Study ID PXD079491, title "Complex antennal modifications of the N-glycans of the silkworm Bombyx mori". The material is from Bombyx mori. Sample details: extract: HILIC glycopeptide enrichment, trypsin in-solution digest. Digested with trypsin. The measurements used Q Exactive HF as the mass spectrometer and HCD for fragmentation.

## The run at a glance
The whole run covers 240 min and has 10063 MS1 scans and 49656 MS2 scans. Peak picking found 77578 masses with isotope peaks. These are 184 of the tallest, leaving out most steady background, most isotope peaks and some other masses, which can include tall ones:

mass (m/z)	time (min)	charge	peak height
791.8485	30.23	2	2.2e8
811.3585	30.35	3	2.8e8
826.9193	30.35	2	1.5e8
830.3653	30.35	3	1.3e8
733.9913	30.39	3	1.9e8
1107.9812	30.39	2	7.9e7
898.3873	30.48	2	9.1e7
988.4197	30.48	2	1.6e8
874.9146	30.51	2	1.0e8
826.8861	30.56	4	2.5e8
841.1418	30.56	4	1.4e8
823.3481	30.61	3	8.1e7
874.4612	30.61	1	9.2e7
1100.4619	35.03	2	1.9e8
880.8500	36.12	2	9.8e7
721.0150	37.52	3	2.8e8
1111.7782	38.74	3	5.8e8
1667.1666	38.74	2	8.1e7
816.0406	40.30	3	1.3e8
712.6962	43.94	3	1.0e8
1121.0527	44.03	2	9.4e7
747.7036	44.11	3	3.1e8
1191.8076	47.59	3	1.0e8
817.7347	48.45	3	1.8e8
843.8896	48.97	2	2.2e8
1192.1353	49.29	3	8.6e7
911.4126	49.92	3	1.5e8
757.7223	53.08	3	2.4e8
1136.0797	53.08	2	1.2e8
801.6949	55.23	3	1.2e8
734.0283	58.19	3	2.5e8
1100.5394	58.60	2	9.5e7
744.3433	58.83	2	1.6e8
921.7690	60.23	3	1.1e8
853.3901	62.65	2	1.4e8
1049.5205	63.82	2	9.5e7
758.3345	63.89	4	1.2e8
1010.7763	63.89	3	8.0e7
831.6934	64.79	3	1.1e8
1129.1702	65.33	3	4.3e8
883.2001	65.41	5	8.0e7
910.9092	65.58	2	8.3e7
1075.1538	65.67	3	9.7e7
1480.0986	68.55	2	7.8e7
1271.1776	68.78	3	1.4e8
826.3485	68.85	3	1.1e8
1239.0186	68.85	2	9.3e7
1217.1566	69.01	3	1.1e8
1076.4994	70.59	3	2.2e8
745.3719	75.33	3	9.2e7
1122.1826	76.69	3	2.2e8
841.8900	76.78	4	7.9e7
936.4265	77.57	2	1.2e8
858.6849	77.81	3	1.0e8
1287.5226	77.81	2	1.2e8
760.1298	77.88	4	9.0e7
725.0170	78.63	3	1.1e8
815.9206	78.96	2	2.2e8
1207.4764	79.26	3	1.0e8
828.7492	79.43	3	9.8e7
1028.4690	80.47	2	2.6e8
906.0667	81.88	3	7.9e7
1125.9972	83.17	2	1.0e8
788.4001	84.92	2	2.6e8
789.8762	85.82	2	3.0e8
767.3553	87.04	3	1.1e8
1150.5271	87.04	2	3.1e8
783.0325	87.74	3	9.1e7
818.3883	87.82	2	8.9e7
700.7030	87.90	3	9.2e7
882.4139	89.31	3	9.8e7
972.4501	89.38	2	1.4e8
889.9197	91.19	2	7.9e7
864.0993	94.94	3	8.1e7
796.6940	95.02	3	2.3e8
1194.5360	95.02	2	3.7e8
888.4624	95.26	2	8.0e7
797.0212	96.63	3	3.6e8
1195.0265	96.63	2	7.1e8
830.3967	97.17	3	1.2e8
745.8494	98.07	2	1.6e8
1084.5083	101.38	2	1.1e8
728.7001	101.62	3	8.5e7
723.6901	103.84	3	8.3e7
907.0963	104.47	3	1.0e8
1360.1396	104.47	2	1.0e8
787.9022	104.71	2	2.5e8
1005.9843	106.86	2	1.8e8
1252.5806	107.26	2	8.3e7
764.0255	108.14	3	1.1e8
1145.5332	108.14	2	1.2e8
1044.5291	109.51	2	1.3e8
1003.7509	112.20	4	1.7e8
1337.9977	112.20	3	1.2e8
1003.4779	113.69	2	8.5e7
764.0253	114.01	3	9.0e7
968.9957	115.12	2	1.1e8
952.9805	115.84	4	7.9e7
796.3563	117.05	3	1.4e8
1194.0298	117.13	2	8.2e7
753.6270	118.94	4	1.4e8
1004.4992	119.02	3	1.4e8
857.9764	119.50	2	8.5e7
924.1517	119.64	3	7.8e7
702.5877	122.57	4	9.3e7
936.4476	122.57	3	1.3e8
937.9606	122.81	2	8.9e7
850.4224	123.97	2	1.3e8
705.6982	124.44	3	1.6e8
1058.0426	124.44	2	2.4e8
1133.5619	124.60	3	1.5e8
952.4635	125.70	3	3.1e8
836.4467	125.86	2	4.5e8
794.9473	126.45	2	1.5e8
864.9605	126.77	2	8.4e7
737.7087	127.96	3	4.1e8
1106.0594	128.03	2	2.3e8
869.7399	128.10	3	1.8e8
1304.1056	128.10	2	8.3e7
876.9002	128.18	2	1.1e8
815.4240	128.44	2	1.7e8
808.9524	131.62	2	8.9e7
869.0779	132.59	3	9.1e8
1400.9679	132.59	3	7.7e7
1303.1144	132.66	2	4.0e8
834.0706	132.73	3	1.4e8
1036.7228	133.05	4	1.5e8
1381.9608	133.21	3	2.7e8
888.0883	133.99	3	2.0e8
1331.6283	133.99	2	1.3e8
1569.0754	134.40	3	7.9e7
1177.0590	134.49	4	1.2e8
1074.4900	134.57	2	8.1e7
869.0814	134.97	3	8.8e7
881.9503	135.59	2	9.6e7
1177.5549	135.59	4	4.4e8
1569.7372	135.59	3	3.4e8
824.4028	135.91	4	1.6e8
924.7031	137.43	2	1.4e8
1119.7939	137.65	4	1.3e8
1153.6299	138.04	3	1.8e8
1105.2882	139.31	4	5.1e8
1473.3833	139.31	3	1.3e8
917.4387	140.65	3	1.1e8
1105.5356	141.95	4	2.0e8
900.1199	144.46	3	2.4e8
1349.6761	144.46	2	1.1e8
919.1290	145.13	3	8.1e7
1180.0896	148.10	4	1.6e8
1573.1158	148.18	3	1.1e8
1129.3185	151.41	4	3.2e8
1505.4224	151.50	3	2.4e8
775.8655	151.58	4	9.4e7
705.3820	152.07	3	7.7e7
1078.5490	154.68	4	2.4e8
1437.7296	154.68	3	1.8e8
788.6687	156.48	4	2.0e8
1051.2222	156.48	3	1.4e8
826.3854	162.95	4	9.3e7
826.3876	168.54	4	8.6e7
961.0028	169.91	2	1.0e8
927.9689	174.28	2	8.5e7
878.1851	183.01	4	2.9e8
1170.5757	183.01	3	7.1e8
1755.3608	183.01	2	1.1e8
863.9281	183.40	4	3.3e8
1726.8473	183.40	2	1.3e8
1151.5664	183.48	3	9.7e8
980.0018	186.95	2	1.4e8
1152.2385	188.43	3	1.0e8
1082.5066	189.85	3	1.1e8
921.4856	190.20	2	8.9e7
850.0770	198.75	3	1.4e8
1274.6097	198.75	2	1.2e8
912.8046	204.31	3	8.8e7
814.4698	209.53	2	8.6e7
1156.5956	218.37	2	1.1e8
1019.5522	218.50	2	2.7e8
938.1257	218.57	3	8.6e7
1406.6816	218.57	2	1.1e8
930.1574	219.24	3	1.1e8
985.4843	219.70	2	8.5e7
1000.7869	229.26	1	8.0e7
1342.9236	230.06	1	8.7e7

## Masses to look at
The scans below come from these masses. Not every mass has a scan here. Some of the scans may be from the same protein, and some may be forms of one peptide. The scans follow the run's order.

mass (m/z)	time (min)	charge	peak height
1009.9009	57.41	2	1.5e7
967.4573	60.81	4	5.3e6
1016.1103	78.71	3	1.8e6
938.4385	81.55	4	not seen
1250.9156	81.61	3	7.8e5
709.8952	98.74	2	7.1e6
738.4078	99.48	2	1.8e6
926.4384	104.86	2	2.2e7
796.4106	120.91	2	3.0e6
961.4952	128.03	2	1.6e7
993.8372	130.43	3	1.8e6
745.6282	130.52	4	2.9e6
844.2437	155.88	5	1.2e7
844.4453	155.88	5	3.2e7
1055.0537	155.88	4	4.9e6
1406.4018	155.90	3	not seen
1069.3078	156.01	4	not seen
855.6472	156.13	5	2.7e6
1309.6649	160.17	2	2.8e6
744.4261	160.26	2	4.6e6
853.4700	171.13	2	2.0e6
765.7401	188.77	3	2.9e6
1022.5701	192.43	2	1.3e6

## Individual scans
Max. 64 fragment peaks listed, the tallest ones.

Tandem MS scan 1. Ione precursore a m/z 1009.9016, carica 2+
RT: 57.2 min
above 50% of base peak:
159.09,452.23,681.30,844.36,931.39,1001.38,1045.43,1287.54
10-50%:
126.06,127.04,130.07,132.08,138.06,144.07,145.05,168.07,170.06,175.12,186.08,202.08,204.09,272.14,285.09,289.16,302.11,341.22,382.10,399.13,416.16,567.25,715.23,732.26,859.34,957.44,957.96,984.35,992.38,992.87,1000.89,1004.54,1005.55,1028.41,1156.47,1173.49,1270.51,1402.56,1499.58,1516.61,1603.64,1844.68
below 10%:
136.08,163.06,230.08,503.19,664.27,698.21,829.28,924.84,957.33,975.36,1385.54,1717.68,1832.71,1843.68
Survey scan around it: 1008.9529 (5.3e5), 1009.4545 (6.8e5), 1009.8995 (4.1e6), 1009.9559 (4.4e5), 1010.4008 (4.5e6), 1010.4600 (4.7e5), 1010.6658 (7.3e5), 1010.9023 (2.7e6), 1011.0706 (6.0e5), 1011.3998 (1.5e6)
Putative peptide: WDNSNDNQNSYNDYNR (0.99)
From: RNA helicase (A0A8R1WFS9)
Peak assignments:
136.08	immonium Y
159.09	immonium W
175.12	y1
202.08	NS internal
230.08	DN internal
272.14	y2-NH3
289.16	y2
302.11	b2
399.13	b3-NH3
416.16	b3
452.23	y3
503.19	b4
567.25	y4
664.27	y5-NH3
681.30	y5
715.23	b6-NH3
732.26	b6
829.28	b7-NH3
844.36	y6
859.34	y14++
931.39	y7
957.33	b8-NH3
1000.89	p-H2O++
1001.38	p-NH3++
1028.41	y8-NH3
1045.43	y8
1156.47	y9-NH3
1173.49	y9
1270.51	y10-NH3
1287.54	y10
1385.54	y11-NH3
1402.56	y11
1499.58	y12-NH3
1516.61	y12
1603.64	y13
1717.68	y14
1832.71	y15
1844.68	b15

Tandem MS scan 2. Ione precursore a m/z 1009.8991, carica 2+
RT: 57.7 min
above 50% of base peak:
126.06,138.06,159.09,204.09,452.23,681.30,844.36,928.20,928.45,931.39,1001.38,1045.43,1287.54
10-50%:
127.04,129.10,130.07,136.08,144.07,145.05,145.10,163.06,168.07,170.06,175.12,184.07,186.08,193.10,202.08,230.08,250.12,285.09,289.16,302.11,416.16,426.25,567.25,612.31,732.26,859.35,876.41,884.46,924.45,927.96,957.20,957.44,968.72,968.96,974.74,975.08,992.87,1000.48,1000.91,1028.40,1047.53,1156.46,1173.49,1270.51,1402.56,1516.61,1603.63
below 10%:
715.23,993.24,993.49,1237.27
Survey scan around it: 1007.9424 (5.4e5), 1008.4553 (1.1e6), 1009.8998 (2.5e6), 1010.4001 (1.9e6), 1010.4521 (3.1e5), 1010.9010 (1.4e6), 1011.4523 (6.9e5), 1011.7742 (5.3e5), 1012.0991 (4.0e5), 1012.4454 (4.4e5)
Same precursor as scan 1. Recurring here: scan 1's y7, y8, y9, y10, y11, y12, y13 and y14++.
Putative peptide: WDNSNDNQNSYNDYNR (0.99)
From: RNA helicase (A0A8R1WFS9)
Peak assignments:
136.08	immonium Y
159.09	immonium W
175.12	y1
184.07	NS-H2O internal
202.08	NS internal
230.08	DN internal
289.16	y2
302.11	b2
416.16	b3
452.23	y3
567.25	y4
681.30	y5
715.23	b6-NH3
732.26	b6
844.36	y6
859.35	y14++
931.39	y7
1001.38	p-NH3++
1028.40	y8-NH3
1045.43	y8
1156.46	y9-NH3
1173.49	y9
1270.51	y10-NH3
1287.54	y10
1402.56	y11
1516.61	y12
1603.63	y13

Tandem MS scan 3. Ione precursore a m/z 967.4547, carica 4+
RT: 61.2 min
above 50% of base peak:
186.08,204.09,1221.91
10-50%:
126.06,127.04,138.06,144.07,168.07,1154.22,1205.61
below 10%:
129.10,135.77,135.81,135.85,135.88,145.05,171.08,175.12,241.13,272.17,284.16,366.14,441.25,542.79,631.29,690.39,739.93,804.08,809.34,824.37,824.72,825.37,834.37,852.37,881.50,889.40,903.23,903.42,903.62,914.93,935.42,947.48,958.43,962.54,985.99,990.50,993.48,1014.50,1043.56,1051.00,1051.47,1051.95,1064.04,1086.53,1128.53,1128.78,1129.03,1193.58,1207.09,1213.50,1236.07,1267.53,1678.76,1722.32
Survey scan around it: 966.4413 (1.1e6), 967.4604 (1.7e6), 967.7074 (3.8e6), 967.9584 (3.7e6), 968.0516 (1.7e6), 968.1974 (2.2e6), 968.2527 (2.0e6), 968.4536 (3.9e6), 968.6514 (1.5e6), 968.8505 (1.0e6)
Putative peptide: YSFYREMSYNIDALGAGGSVDETVIYSQDSYLPR (0.35)
From: Apolipophorins (A0A8R2AHC4), if the peptide is right
Peak assignments:
175.12	y1
272.17	y2
993.48	y18++
1128.53	y9
1207.09	y23++

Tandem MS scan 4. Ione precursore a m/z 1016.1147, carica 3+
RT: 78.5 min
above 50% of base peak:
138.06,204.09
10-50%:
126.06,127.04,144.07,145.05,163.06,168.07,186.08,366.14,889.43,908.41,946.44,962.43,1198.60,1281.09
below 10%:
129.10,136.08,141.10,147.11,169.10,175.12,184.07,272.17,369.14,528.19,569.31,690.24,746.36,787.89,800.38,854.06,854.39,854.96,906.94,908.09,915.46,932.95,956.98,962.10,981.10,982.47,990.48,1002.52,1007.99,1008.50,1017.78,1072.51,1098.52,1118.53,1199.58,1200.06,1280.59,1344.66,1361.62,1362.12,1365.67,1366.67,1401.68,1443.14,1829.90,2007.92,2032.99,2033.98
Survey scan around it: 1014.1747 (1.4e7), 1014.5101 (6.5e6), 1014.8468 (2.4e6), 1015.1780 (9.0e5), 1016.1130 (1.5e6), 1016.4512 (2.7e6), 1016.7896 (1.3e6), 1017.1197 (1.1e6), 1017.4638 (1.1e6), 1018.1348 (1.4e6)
Putative peptide: APSPPTN[+1216.4229]YSGVYHAVNR (0.90)
From: Carboxylesterase ae27 (101742710, H9IX58)
Peak assignments:
136.08	immonium Y
138.06	ox HexNAc fragment
141.10	a2
144.07	ox HexNAc fragment
168.07	ox HexNAc-2H2O
169.10	b2
175.12	y1
186.08	ox HexNAc-H2O
204.09	ox HexNAc
366.14	ox HexHexNAc
528.19	ox Hex2HexNAc
787.89	y14++
854.06	Y4+++
854.39	Y4+++ isotope
908.09	Y5+++
915.46	Y0++
1002.52	y9
1118.53	Y2++
1199.58	Y3++
1280.59	Y4++
1281.09	Y4++ isotope
1361.62	Y5++
1362.12	Y5++ isotope
1829.90	Y0
2032.99	Y1
2033.98	Y1 isotope

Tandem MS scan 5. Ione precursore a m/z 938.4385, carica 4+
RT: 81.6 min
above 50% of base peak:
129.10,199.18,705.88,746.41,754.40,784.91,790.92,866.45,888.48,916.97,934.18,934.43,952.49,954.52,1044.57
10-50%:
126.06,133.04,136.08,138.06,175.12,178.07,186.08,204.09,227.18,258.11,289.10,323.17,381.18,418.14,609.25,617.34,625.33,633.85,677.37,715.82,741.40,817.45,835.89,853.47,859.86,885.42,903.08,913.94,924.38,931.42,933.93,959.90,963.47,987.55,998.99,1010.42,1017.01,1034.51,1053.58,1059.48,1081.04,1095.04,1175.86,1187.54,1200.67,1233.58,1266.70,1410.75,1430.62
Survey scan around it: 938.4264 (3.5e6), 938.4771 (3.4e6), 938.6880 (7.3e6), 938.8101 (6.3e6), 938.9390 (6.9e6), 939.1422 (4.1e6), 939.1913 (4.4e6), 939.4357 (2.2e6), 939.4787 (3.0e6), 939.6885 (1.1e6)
Putative peptide: LIESYHSDNQGGEC[+57.0215]QEATYSAGSGGVVTVHNTQVR (0.99)
From: Apolipoprotein D (692624, A0A8R2GCQ3)
Peak assignments:
133.04	immonium C(cam)
136.08	immonium Y
175.12	y1
199.18	a2
227.18	b2
258.11	QE internal
289.10	C[+57.0215]Q internal
418.14	EC[+57.0215]Q internal
617.34	y5
625.33	y12-NH3++
633.85	y12++
677.37	y13++
705.88	y14++
715.82	b13++
741.40	y15++
754.40	y6
784.91	y16++
853.47	y7
859.86	b15++
866.45	y17++
916.97	y18++
924.38	b16++
933.93	p-H2O++++
934.18	p-NH3++++
934.43	p-NH3++++ isotope
952.49	y19++
954.52	y8
959.90	b17++
1010.42	b18++
1017.01	y20++
1053.58	y9
1059.48	b9
1081.04	y21++
1187.54	b10
1266.70	y12
1410.75	y14
1430.62	b13

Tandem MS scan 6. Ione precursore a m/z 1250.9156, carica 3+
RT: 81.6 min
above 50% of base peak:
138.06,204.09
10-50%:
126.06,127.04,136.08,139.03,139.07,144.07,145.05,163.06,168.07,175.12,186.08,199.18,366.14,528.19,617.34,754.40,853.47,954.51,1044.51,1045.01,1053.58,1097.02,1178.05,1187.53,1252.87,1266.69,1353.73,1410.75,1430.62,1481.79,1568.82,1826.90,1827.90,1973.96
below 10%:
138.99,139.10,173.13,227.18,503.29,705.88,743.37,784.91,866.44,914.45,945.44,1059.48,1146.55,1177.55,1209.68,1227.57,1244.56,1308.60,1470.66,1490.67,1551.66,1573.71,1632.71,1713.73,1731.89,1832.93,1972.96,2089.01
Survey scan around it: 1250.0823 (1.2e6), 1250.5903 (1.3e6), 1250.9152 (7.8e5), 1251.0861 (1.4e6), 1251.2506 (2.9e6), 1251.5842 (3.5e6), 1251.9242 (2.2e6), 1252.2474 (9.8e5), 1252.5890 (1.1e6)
Same neutral mass as scan 5, in a different charge state and at about the same time. Shared peaks include scan 5's y7, y8, y9, y12, y14, y14++, y16++ and y17++.
Putative peptide: LIESYHSDNQGGEC[+57.0215]QEATYSAGSGGVVTVHNTQVR (0.99)
From: Apolipoprotein D (692624, A0A8R2GCQ3)
Peak assignments:
136.08	immonium Y
175.12	y1
199.18	a2
227.18	b2
503.29	y4
617.34	y5
705.88	y14++
743.37	b6
754.40	y6
784.91	y16++
853.47	y7
866.44	y17++
945.44	b8
954.51	y8
1053.58	y9
1059.48	b9
1187.53	b10
1209.68	y11
1244.56	b11
1266.69	y12
1353.73	y13
1410.75	y14
1430.62	b13
1481.79	y15
1568.82	y16
1731.89	y17
1832.93	y18

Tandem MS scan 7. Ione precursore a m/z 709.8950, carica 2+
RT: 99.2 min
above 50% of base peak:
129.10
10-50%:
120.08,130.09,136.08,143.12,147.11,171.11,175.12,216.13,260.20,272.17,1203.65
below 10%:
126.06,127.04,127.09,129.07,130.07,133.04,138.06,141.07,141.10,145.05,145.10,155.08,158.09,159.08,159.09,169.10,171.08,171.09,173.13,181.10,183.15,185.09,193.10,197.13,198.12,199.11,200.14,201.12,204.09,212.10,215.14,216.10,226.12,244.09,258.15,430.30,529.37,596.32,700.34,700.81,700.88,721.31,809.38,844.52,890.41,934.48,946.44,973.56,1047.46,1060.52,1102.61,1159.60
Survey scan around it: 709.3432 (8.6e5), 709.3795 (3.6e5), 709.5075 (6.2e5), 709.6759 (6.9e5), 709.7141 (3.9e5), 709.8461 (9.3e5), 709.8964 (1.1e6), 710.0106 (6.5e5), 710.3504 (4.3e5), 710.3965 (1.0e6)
Putative peptide: SKTEEDTVVAVLK (0.99)
From: Apolipophorins (A0A8R2AHC4)
Peak assignments:
129.10	y1-H2O
130.09	y1-NH3
147.11	y1
198.12	b2-H2O
199.11	b2-NH3
216.13	b2
260.20	y2
430.30	y4
529.37	y5
700.88	p-H2O++
844.52	y8
890.41	b8
973.56	y9
1060.52	b10
1102.61	y10
1159.60	b11
1203.65	y11

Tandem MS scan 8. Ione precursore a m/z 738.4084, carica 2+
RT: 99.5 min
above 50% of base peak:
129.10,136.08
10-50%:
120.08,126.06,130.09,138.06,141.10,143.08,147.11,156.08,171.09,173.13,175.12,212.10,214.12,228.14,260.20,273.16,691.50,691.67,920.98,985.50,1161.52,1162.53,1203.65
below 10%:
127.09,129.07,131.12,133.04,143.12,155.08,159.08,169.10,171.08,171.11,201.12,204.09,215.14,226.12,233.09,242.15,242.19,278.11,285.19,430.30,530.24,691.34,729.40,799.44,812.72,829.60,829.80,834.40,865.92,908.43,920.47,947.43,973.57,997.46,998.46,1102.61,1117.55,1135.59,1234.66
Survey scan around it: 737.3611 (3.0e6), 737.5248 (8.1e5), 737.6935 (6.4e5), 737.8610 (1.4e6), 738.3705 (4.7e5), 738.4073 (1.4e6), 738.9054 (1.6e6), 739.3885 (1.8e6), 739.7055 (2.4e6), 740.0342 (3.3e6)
Against scan 7, the neutral mass is about 57.03 Da heavier. Shared peaks include that scan's y1, y2, y4, y9, y10 and y11. Shifted by that mass: scan 7's b2 to 273.16, b8 to 947.43, b10 to 1117.55.
Putative peptide: [+57.0215]-SKTEEDTVVAVLK (0.55); alternatively SK[+57.0215]TEEDTVVAVLK (0.10)
These differ only in where the modification sits.
From: Apolipophorins (A0A8R2AHC4), if the peptide is right
Peak assignments (top candidate):
129.10	y1-H2O
130.09	y1-NH3
147.11	y1
242.19	y2-H2O
260.20	y2
273.16	b2
430.30	y4
729.40	p-H2O++
947.43	b8
973.57	y9
1102.61	y10
1117.55	b10
1203.65	y11

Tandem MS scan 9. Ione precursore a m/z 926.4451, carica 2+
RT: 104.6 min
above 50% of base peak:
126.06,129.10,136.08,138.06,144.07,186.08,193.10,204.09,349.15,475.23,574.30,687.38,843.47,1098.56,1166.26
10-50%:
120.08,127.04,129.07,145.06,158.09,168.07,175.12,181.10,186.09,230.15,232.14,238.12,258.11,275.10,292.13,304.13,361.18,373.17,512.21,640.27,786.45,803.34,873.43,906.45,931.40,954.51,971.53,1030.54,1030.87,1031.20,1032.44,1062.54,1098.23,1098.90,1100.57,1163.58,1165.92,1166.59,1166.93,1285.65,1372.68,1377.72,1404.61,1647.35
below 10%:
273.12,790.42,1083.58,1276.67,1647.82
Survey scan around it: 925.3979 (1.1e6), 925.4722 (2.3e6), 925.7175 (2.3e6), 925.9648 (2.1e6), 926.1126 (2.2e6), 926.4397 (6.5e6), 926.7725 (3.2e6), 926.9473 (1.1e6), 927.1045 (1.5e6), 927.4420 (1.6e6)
Putative peptide: GQC[+57.0215]ETITGVQNFDVQR (0.90)
From: Apolipoprotein D (692624, A0A8R2GCQ3)
Peak assignments:
120.08	immonium F
158.09	a2
175.12	y1
186.09	b2
906.45	y7
1062.54	y9
1163.58	y10
1276.67	y11
1377.72	y12

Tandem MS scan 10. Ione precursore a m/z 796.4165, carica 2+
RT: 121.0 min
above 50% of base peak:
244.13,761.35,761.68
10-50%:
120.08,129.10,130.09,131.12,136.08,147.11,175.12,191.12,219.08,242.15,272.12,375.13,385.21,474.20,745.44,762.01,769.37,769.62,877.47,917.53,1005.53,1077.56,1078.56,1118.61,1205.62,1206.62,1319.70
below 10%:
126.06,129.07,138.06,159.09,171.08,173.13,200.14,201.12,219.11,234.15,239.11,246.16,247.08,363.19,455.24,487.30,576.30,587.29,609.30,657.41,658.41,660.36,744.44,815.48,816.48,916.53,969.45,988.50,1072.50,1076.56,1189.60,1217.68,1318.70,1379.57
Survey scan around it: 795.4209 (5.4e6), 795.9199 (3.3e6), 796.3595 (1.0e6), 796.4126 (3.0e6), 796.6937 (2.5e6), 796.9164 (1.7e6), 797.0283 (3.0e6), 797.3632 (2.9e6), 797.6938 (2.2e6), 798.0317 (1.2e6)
Putative peptide: DMQVLQSTLNVESK (0.99)
From: Apolipophorins (A0A8R2AHC4)
Peak assignments:
129.10	y1-H2O
130.09	y1-NH3
147.11	y1
219.08	a2
234.15	y2
247.08	b2
363.19	y3
375.13	b3
474.20	b4
576.30	y5
587.29	b5
877.47	y8
988.50	y9-NH3
1005.53	y9
1118.61	y10
1217.68	y11

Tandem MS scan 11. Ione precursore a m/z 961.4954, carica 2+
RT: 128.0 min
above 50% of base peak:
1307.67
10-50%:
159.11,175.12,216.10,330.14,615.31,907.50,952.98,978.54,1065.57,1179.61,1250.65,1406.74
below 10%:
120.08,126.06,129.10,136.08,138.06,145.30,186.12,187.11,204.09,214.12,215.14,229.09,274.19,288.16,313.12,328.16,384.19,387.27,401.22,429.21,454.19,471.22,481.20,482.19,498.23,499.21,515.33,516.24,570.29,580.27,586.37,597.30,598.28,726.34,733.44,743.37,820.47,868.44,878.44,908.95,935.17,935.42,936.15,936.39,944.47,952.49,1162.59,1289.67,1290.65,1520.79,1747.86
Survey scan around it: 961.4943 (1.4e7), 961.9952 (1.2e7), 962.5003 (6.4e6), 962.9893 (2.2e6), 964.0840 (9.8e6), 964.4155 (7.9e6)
Putative peptide: SVTNNVGANSASSFAQLVR (0.99)
From: Apolipophorins (A0A8R2AHC4)
Peak assignments:
120.08	immonium F
159.11	a2
175.12	y1
186.12	NV-CO internal
187.11	b2
214.12	NV internal
216.10	TN internal
229.09	NN internal
274.19	y2
288.16	b3
328.16	NNV internal
330.14	TNN internal
384.19	b4-H2O
387.27	y3
429.21	VTNN internal
498.23	b5-H2O
499.21	b5-NH3
515.33	y4
516.24	b5
586.37	y5
597.30	b6-H2O
598.28	b6-NH3
615.31	b6
726.34	b8-NH3
733.44	y6
743.37	b8
820.47	y7
868.44	y17++
907.50	y8
952.49	p-H2O++
952.98	p-NH3++
978.54	y9
1065.57	y10
1162.59	y11-NH3
1179.61	y11
1250.65	y12
1289.67	y13-H2O
1290.65	y13-NH3
1307.67	y13
1406.74	y14
1520.79	y15
1747.86	b18

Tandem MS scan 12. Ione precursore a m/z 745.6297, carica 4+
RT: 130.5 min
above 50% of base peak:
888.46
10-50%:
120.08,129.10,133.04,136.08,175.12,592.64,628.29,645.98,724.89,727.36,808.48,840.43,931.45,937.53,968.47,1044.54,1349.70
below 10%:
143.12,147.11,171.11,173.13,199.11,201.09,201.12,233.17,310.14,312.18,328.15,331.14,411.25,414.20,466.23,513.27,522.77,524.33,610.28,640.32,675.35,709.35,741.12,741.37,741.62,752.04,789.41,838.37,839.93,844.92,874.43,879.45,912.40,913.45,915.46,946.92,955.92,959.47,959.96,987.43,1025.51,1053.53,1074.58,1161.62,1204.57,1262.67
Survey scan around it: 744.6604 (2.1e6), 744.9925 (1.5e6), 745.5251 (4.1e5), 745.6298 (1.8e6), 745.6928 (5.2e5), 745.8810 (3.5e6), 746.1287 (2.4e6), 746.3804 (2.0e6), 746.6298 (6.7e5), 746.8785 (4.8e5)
Putative peptide: PSTQVDVFGIC[+57.0215]PTEVSTSHEGGAVIVHR (0.99)
From: Apolipophorins (A0A8R2AHC4)
Peak assignments:
120.08	immonium F
133.04	immonium C(cam)
143.12	GI-CO internal
171.11	GI internal
175.12	y1
199.11	PT internal
310.14	PTE-H2O internal
312.18	y2
328.15	PTE internal
331.14	GIC[+57.0215] internal
411.25	y3
414.20	b4
513.27	b5
524.33	y4
592.64	y17+++
610.28	b6-H2O
628.29	b6
645.98	y18+++
675.35	y13++
709.35	b7-H2O
724.89	y14++
727.36	b7
741.12	p-H2O++++
741.37	p-NH3++++
741.62	p-NH3++++ isotope
789.41	y15++
808.48	y8
839.93	y16++
840.43	y16++ isotope
874.43	b8
879.45	y17-H2O++
888.46	y17++
913.45	b9-H2O
931.45	b9
937.53	y9
959.47	y18-H2O++
959.96	y18-NH3++
968.47	y18++
1044.54	b10
1053.53	y20++
1074.58	y10
1161.62	y11
1204.57	b11
1262.67	y12
1349.70	y13

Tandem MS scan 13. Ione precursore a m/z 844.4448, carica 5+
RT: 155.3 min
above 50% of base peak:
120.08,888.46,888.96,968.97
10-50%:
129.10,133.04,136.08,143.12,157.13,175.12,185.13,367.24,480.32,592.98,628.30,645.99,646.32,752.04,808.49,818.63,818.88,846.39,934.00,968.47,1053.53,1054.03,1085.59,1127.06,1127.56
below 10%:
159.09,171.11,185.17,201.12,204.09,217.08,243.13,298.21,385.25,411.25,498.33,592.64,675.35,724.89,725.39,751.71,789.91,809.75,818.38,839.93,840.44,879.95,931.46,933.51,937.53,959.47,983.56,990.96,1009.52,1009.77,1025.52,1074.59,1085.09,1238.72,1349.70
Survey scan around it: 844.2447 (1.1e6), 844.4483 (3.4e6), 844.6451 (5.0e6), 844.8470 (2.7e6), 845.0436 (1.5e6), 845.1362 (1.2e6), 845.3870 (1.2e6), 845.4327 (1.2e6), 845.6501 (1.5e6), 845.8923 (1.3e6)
Putative peptide: AIISLLQNEQKPSTQVDVFGIC[+57.0215]PTEVSTSHEGGAVIVHR as its M+1 isotope (0.70); alternatively AIISLLQN[+0.9840]EQKPSTQVDVFGIC[+57.0215]PTEVSTSHEGGAVIVHR (0.10)
From: Apolipophorins (A0A8R2AHC4), if the peptide is right
Peak assignments (top candidate):
120.08	immonium F
133.04	immonium C(cam)
143.12	GI-CO internal
157.13	a2
171.11	GI internal
175.12	y1
185.13	b2
201.12	IS internal
298.21	b3
367.24	b4-H2O
385.25	b4
411.25	y3
480.32	b5-H2O
498.33	b5
592.64	y17+++
592.98	y17+++ isotope
628.30	PSTQVD internal
645.99	y18+++
646.32	y18+++ isotope
675.35	y13++
724.89	y14++
725.39	y14++ isotope
751.71	y21+++
752.04	y21+++ isotope
808.49	y8
839.93	y16++
840.44	y16++ isotope
879.95	y17-NH3++
888.46	y17++
888.96	y17++ isotope
933.51	b17++
934.00	b17++ isotope
959.47	y18-H2O++
968.47	y18++
968.97	y18++ isotope
1053.53	y20++
1054.03	y20++ isotope
1074.59	y10
1085.09	b20++
1085.59	b20++ isotope
1127.06	y21++
1127.56	y21++ isotope
1238.72	b11
1349.70	y13

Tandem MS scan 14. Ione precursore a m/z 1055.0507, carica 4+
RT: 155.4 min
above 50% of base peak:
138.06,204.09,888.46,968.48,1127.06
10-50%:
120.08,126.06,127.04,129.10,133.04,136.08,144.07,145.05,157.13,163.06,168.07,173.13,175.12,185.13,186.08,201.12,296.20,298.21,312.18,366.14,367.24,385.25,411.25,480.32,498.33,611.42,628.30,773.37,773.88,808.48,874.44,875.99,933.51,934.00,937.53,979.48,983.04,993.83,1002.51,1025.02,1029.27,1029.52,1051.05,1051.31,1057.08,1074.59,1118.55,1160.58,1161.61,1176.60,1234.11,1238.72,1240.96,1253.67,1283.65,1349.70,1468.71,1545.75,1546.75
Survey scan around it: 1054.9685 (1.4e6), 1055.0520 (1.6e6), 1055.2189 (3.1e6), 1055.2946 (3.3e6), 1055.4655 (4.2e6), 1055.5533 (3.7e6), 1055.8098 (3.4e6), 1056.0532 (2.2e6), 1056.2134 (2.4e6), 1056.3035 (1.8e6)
Compared with scan 12, this peptide measures about 1237.68 Da heavier. Recurring here: scan 12's y3, y8, y9, y10, y11, y13, y17++ and y18++.
Putative peptide: AIISLLQNEQKPSTQVDVFGIC[+57.0215]PTEVSTSHEGGAVIVHR (0.99)
From: Apolipophorins (A0A8R2AHC4)
Peak assignments:
120.08	immonium F
133.04	immonium C(cam)
157.13	a2
173.13	IS-CO internal
175.12	y1
185.13	b2
201.12	IS internal
298.21	b3
312.18	y2
367.24	b4-H2O
385.25	b4
411.25	y3
480.32	b5-H2O
498.33	b5
611.42	b6
628.30	PSTQVD internal
808.48	y8
875.99	b16++
888.46	y17++
933.51	b17++
934.00	b17++ isotope
937.53	y9
968.48	y18++
983.04	b18++
993.83	y28+++
1025.02	y19++
1074.59	y10
1118.55	y21-NH3++
1127.06	y21++
1161.61	y11
1176.60	y22++
1234.11	y23++
1238.72	b11
1283.65	y24++
1349.70	y13

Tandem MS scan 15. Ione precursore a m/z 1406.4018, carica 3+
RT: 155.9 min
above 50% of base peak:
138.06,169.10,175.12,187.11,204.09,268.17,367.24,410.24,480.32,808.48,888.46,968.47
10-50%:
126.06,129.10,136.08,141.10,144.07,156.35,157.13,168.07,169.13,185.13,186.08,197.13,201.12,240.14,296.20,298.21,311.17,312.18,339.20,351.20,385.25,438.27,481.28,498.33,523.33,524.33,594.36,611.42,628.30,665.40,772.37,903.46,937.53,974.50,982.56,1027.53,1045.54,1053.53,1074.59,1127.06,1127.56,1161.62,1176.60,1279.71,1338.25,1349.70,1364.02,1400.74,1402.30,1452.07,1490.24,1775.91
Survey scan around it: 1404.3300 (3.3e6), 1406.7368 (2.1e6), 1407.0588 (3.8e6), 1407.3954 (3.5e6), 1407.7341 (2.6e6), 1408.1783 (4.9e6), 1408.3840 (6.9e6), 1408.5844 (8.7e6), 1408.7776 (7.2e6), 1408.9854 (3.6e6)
Same neutral mass as scan 14, at another charge and at about the same time. Recurring here: that scan's y9, y10, y11, y13, y17++, y18++, y21++ and y22++.
Putative peptide: AIISLLQNEQKPSTQVDVFGIC[+57.0215]PTEVSTSHEGGAVIVHR (0.99)
From: Apolipophorins (A0A8R2AHC4)
Peak assignments:
157.13	a2
169.10	VS-H2O internal
175.12	y1
185.13	b2
187.11	VS internal
201.12	IS internal
298.21	b3
312.18	y2
367.24	b4-H2O
385.25	b4
480.32	b5-H2O
498.33	b5
524.33	y4
611.42	b6
628.30	PSTQVD internal
808.48	y8
888.46	y17++
937.53	y9
968.47	y18++
982.56	b9
1053.53	y20++
1074.59	y10
1127.06	y21++
1127.56	y21++ isotope
1161.62	y11
1176.60	y22++
1349.70	y13
1400.74	p-NH3+++
1490.24	y28++
1775.91	y17

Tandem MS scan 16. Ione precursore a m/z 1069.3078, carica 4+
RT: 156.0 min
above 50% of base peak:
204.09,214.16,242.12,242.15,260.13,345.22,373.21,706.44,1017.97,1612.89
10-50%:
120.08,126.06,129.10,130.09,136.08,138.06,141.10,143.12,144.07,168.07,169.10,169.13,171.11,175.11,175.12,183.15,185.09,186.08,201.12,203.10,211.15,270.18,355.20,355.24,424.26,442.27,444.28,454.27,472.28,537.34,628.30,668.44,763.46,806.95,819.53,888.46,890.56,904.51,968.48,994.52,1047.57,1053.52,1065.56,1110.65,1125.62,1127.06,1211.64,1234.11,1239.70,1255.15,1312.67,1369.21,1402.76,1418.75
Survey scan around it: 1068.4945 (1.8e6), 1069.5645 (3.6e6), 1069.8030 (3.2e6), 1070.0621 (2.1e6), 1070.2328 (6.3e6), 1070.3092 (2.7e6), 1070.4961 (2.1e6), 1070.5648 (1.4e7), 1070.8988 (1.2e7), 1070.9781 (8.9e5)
Putative peptide: [+57.0215]-AIISLLQNEQKPSTQVDVFGIC[+57.0215]PTEVSTSHEGGAVIVHR (0.30)
From: Apolipophorins (A0A8R2AHC4), if the peptide is right
Peak assignments:
120.08	immonium F
175.12	y1
214.16	a2
242.15	b2
355.24	b3
424.26	b4-H2O
442.27	b4
537.34	b5-H2O
628.30	PSTQVD internal
668.44	b6
888.46	y17++
904.51	b16++
968.48	y18++
1053.52	y20++
1127.06	y21++
1234.11	y23++

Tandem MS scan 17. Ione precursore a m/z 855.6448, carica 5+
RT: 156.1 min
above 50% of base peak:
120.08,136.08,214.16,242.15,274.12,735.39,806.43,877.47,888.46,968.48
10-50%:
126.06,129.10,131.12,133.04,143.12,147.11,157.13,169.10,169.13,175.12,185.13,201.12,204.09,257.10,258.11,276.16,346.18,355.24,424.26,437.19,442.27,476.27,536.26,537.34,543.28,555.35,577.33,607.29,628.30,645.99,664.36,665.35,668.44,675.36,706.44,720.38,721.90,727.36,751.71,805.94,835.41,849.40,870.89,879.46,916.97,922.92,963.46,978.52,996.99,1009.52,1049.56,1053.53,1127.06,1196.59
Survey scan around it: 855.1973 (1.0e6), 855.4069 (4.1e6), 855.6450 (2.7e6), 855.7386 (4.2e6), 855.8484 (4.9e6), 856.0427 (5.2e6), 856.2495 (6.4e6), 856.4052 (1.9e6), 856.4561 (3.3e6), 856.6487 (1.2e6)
Putative peptide: [+57.0215]-AIISLLQNEQKPSTQVDVFGIC[+57.0215]PTEVSTSHEGGAVIVHR (0.30)
From: Apolipophorins (A0A8R2AHC4), if the peptide is right
Peak assignments:
120.08	immonium F
133.04	immonium C(cam)
175.12	y1
214.16	a2
242.15	b2
355.24	b3
424.26	b4-H2O
442.27	b4
537.34	b5-H2O
555.35	b5
628.30	PSTQVD internal
645.99	y18+++
668.44	b6
675.36	y13++
751.71	y21+++
879.46	y17-H2O++
888.46	y17++
968.48	y18++
1053.53	y20++
1127.06	y21++

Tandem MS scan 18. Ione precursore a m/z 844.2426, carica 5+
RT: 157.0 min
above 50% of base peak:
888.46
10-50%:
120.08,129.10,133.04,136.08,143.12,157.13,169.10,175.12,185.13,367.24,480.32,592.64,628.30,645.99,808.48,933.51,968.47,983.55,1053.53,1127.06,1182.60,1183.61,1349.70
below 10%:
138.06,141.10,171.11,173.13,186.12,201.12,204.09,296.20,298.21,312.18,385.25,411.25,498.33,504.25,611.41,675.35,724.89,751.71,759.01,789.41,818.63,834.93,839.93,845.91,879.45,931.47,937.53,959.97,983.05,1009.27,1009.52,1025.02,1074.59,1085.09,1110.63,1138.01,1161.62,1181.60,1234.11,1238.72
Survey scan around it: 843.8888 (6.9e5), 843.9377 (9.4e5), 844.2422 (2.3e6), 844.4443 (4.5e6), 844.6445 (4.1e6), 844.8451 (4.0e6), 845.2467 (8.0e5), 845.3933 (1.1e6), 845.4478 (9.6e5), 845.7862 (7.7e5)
The same neutral mass as scan 14, at another charge, but 2 min later. Shared peaks include that scan's y10, y11, y13, y17++, y18++, y19++, y21++ and y23++.
Putative peptide: AIISLLQNEQKPSTQVDVFGIC[+57.0215]PTEVSTSHEGGAVIVHR (0.99)
From: Apolipophorins (A0A8R2AHC4)
Peak assignments:
120.08	immonium F
133.04	immonium C(cam)
143.12	GI-CO internal
157.13	a2
171.11	GI internal
173.13	IS-CO internal
175.12	y1
185.13	b2
201.12	IS internal
298.21	b3
312.18	y2
367.24	b4-H2O
385.25	b4
411.25	y3
480.32	b5-H2O
498.33	b5
592.64	y17+++
611.41	b6
628.30	PSTQVD internal
645.99	y18+++
675.35	y13++
724.89	y14++
751.71	y21+++
789.41	y15++
808.48	y8
839.93	y16++
879.45	y17-H2O++
888.46	y17++
933.51	b17++
937.53	y9
959.97	y18-NH3++
968.47	y18++
983.05	b18++
983.55	b18++ isotope
1025.02	y19++
1053.53	y20++
1074.59	y10
1085.09	b20++
1110.63	b10
1127.06	y21++
1161.62	y11
1234.11	y23++
1238.72	b11
1349.70	y13

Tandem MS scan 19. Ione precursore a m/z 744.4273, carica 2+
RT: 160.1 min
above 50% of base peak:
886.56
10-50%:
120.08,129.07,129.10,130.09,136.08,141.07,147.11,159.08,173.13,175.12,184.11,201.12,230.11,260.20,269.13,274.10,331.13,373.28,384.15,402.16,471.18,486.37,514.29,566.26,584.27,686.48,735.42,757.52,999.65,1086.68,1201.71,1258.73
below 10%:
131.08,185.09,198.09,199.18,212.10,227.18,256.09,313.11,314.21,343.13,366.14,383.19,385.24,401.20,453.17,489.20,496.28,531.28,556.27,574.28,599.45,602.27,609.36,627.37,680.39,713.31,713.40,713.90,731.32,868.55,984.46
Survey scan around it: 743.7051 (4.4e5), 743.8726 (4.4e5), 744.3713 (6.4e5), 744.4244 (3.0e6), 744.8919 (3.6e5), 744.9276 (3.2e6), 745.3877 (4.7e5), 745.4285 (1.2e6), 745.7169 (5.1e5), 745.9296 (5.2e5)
Putative peptide: AGTGDSIEASILILK (0.99)
From: Apolipophorins (A0A8R2AHC4)
Peak assignments:
129.07	b2
129.10	y1-H2O
130.09	y1-NH3
131.08	GT-CO internal
141.07	GT-H2O internal
147.11	y1
159.08	GT internal
173.13	SI-CO internal
199.18	IL-CO internal
201.12	SI internal
212.10	b3-H2O
227.18	IL internal
230.11	b3
256.09	TGD-H2O internal
260.20	y2
269.13	b4-H2O
274.10	TGD internal
314.21	SIL internal
331.13	GTGD internal
373.28	y3
384.15	b5-H2O
385.24	ASIL internal
401.20	SIEA internal
402.16	b5
471.18	b6-H2O
486.37	y4
489.20	b6
584.27	b7-H2O
599.45	y5
680.39	y13++
686.48	y6
713.31	b8-H2O
731.32	b8
735.42	p-H2O++
757.52	y7
868.55	y8-H2O
886.56	y8
984.46	b11-H2O
999.65	y9
1086.68	y10
1201.71	y11
1258.73	y12

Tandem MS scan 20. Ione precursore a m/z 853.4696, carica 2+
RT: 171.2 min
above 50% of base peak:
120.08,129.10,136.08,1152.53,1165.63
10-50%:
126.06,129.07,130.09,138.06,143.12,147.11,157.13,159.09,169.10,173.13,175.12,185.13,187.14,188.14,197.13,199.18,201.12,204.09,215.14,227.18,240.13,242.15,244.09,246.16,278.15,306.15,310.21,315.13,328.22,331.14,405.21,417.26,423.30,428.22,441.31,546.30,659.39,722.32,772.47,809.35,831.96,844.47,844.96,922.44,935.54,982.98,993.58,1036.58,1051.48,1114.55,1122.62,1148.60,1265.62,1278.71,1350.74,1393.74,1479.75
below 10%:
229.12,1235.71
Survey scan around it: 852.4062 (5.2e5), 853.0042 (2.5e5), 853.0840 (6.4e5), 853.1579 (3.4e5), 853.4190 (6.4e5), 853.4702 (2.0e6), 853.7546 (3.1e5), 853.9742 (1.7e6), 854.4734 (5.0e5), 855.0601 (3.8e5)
Putative peptide: LITLLTEISSEEETK (0.99)
From: RNA helicase (A0A8R1WFS9)
Peak assignments:
129.10	y1-H2O
130.09	y1-NH3
147.11	y1
199.18	a2
227.18	b2
310.21	b3-H2O
328.22	b3
423.30	b4-H2O
441.31	b4
722.32	y6
809.35	y7
844.96	p-NH3++
922.44	y8
1051.48	y9
1152.53	y10
1265.62	y11
1479.75	y13

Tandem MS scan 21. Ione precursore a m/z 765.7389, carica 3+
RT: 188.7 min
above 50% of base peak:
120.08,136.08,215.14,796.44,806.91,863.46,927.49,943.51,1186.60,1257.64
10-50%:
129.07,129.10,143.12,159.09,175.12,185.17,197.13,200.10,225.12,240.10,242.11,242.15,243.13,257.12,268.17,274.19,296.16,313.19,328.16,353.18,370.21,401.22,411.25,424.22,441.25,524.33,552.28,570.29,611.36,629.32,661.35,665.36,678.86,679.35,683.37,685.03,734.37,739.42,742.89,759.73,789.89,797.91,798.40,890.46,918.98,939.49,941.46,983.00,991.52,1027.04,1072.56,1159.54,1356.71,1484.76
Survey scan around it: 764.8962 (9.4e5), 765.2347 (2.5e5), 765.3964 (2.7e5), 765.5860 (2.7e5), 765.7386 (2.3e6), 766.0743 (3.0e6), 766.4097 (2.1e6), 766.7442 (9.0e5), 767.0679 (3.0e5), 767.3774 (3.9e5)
Putative peptide: ELAQQIQQVANEFGQSIHVR (0.99)
From: RNA helicase (A0A8R1WFS9)
Peak assignments:
120.08	immonium F
175.12	y1
200.10	AQ internal
215.14	a2
225.12	b2-H2O
242.15	QI internal
243.13	b2
257.12	QQ internal
274.19	y2
296.16	b3-H2O
313.19	LAQ internal
328.16	AQQ internal
370.21	QQI internal
411.25	y3
424.22	b4-H2O
441.25	LAQQ internal
524.33	y4
552.28	b5-H2O
570.29	b5
611.36	y5
629.32	y11++
661.35	y17+++
665.36	b6-H2O
678.86	y12++
679.35	y12++ isotope
683.37	b6
685.03	y18+++
734.37	y13-NH3++
739.42	y6
742.89	y13++
759.73	p-H2O+++
796.44	y7
797.91	y14-H2O++
798.40	y14-NH3++
806.91	y14++
863.46	y15++
918.98	y16-NH3++
927.49	y16++
939.49	b8
943.51	y8
983.00	y17-NH3++
991.52	y17++
1027.04	y18++
1072.56	y9
1186.60	y10
1257.64	y11
1356.71	y12
1484.76	y13

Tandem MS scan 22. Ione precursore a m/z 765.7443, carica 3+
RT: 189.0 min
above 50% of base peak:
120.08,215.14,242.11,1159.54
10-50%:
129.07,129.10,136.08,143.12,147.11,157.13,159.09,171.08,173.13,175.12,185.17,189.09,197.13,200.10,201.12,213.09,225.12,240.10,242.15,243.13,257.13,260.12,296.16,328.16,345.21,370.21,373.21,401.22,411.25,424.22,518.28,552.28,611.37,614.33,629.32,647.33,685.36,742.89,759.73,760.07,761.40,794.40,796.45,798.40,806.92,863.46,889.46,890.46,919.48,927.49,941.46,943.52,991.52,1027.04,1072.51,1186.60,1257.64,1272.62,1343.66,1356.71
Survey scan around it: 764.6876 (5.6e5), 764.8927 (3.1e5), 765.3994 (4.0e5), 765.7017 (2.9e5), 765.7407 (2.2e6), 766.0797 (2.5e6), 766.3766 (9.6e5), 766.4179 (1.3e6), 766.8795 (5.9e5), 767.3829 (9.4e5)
The same precursor as scan 21 and at about the same time. Shared peaks include scan 21's y11++, y12, y13++, y14++, y15++, y16++, y17++ and y18++.
Putative peptide: ELAQQIQQVANEFGQSIHVR (0.99)
From: RNA helicase (A0A8R1WFS9)
Peak assignments:
120.08	immonium F
173.13	SI-CO internal
175.12	y1
200.10	AQ internal
201.12	SI internal
215.14	a2
225.12	b2-H2O
242.15	QI internal
243.13	b2
257.13	QQ internal
296.16	b3-H2O
328.16	AQQ internal
370.21	QQI internal
411.25	y3
424.22	b4-H2O
552.28	b5-H2O
611.37	y5
629.32	y11++
742.89	y13++
759.73	p-H2O+++
760.07	p-NH3+++
796.45	y7
798.40	y14-NH3++
806.92	y14++
863.46	y15++
927.49	y16++
943.52	y8
991.52	y17++
1027.04	y18++
1186.60	y10
1257.64	y11
1356.71	y12
Apparently also in the isolation window: STAISMFFELEEK [z=2] - y1 147.11, b2 189.09, b3 260.12, b4 373.21, y4 518.28, y5 647.33, y6 794.40, y7 941.46, y8 1072.51, y9 1159.54, y10 1272.62, y11 1343.66

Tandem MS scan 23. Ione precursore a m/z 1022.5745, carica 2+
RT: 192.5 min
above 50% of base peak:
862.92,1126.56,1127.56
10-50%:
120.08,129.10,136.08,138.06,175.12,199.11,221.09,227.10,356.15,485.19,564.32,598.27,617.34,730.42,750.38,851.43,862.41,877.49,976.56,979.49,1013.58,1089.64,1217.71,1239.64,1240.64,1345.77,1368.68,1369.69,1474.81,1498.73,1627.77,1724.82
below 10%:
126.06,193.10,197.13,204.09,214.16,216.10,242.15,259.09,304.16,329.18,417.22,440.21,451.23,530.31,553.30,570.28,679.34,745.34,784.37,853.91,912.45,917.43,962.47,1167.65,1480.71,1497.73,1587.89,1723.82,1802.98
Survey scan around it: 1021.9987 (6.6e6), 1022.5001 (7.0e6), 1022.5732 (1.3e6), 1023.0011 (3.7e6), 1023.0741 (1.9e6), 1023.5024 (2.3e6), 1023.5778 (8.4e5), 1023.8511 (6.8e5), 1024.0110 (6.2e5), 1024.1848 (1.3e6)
Putative peptide: QLSQLEQQLVFLSLGNAR (0.99)
From: Apolipophorins (A0A8R2AHC4)
Peak assignments:
120.08	immonium F
175.12	y1
214.16	a2
242.15	b2
329.18	b3
417.22	y4
440.21	b4-NH3
530.31	y5
553.30	b5-NH3
617.34	y6
730.42	y7
877.49	y8
976.56	y9
1089.64	y10
1167.65	b10
1217.71	y11
1345.77	y12
1474.81	y13
1587.89	y14
1802.98	y16
Apparently also in the isolation window: YGVPEEEIFQTADLFER [z=2] - b2 221.09, y2 304.16, y3 451.23, y4 564.32, y5 679.34, y6 750.38, y7 851.43, b8 917.43, y8 979.49, y9 1126.56, y10 1239.64, y11 1368.68, y12 1497.73, y14 1723.82

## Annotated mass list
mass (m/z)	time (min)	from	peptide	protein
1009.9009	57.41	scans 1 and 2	WDNSNDNQNSYNDYNR	RNA helicase (A0A8R1WFS9)
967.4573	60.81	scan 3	YSFYREMSYNIDALGAGGSVDETVIYSQDSYLPR (only a guess)	Apolipophorins (A0A8R2AHC4), if the peptide is right
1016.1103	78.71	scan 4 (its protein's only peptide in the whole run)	APSPPTN[+1216.4229]YSGVYHAVNR	Carboxylesterase ae27 (H9IX58) (rests on one peptide)
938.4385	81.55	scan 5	LIESYHSDNQGGEC[+57.0215]QEATYSAGSGGVVTVHNTQVR	Apolipoprotein D (A0A8R2GCQ3)
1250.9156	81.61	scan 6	LIESYHSDNQGGEC[+57.0215]QEATYSAGSGGVVTVHNTQVR	Apolipoprotein D (A0A8R2GCQ3)
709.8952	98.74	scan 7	SKTEEDTVVAVLK	Apolipophorins (A0A8R2AHC4)
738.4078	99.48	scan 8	[+57.0215]-SKTEEDTVVAVLK (uncertain)	Apolipophorins (A0A8R2AHC4), if the peptide is right
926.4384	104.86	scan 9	GQC[+57.0215]ETITGVQNFDVQR	Apolipoprotein D (A0A8R2GCQ3)
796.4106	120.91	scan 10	DMQVLQSTLNVESK	Apolipophorins (A0A8R2AHC4)
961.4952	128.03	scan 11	SVTNNVGANSASSFAQLVR	Apolipophorins (A0A8R2AHC4)
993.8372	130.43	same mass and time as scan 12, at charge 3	PSTQVDVFGIC[+57.0215]PTEVSTSHEGGAVIVHR	Apolipophorins (A0A8R2AHC4)
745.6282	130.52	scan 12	PSTQVDVFGIC[+57.0215]PTEVSTSHEGGAVIVHR	Apolipophorins (A0A8R2AHC4)
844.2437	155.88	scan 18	AIISLLQNEQKPSTQVDVFGIC[+57.0215]PTEVSTSHEGGAVIVHR	Apolipophorins (A0A8R2AHC4)
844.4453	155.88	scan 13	AIISLLQNEQKPSTQVDVFGIC[+57.0215]PTEVSTSHEGGAVIVHR as its M+1 isotope (uncertain)	Apolipophorins (A0A8R2AHC4), if the peptide is right
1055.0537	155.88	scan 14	AIISLLQNEQKPSTQVDVFGIC[+57.0215]PTEVSTSHEGGAVIVHR	Apolipophorins (A0A8R2AHC4)
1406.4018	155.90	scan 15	AIISLLQNEQKPSTQVDVFGIC[+57.0215]PTEVSTSHEGGAVIVHR	Apolipophorins (A0A8R2AHC4)
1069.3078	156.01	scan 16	[+57.0215]-AIISLLQNEQKPSTQVDVFGIC[+57.0215]PTEVSTSHEGGAVIVHR (only a guess)	Apolipophorins (A0A8R2AHC4), if the peptide is right
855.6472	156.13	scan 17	[+57.0215]-AIISLLQNEQKPSTQVDVFGIC[+57.0215]PTEVSTSHEGGAVIVHR (only a guess)	Apolipophorins (A0A8R2AHC4), if the peptide is right
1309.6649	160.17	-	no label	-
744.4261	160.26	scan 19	AGTGDSIEASILILK	Apolipophorins (A0A8R2AHC4)
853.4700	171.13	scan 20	LITLLTEISSEEETK	RNA helicase (A0A8R1WFS9)
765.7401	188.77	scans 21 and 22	ELAQQIQQVANEFGQSIHVR	RNA helicase (A0A8R1WFS9)
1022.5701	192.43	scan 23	QLSQLEQQLVFLSLGNAR	Apolipophorins (A0A8R2AHC4)

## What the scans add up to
- Scans 1, 2, 20, 21 and 22: 3 peptides of RNA helicase (A0A8R1WFS9). These scans cover residues 223-242, 374-388 and 568-583 of its 620 residues.
- Scans 5, 6 and 9: 2 peptides of Apolipoprotein D (692624, A0A8R2GCQ3). These scans cover residues 765-799 and 3070-3085 of its 3433 residues.
- Scans 7, 10, 11, 12, 14, 15, 18, 19 and 23: 7 peptides of Apolipophorins (A0A8R2AHC4). These scans cover residues 139-177, 207-220, 304-322, 356-370, 373-390 and 455-467 of its 3317 residues. Scans 3, 8, 13, 16 and 17 may belong here too.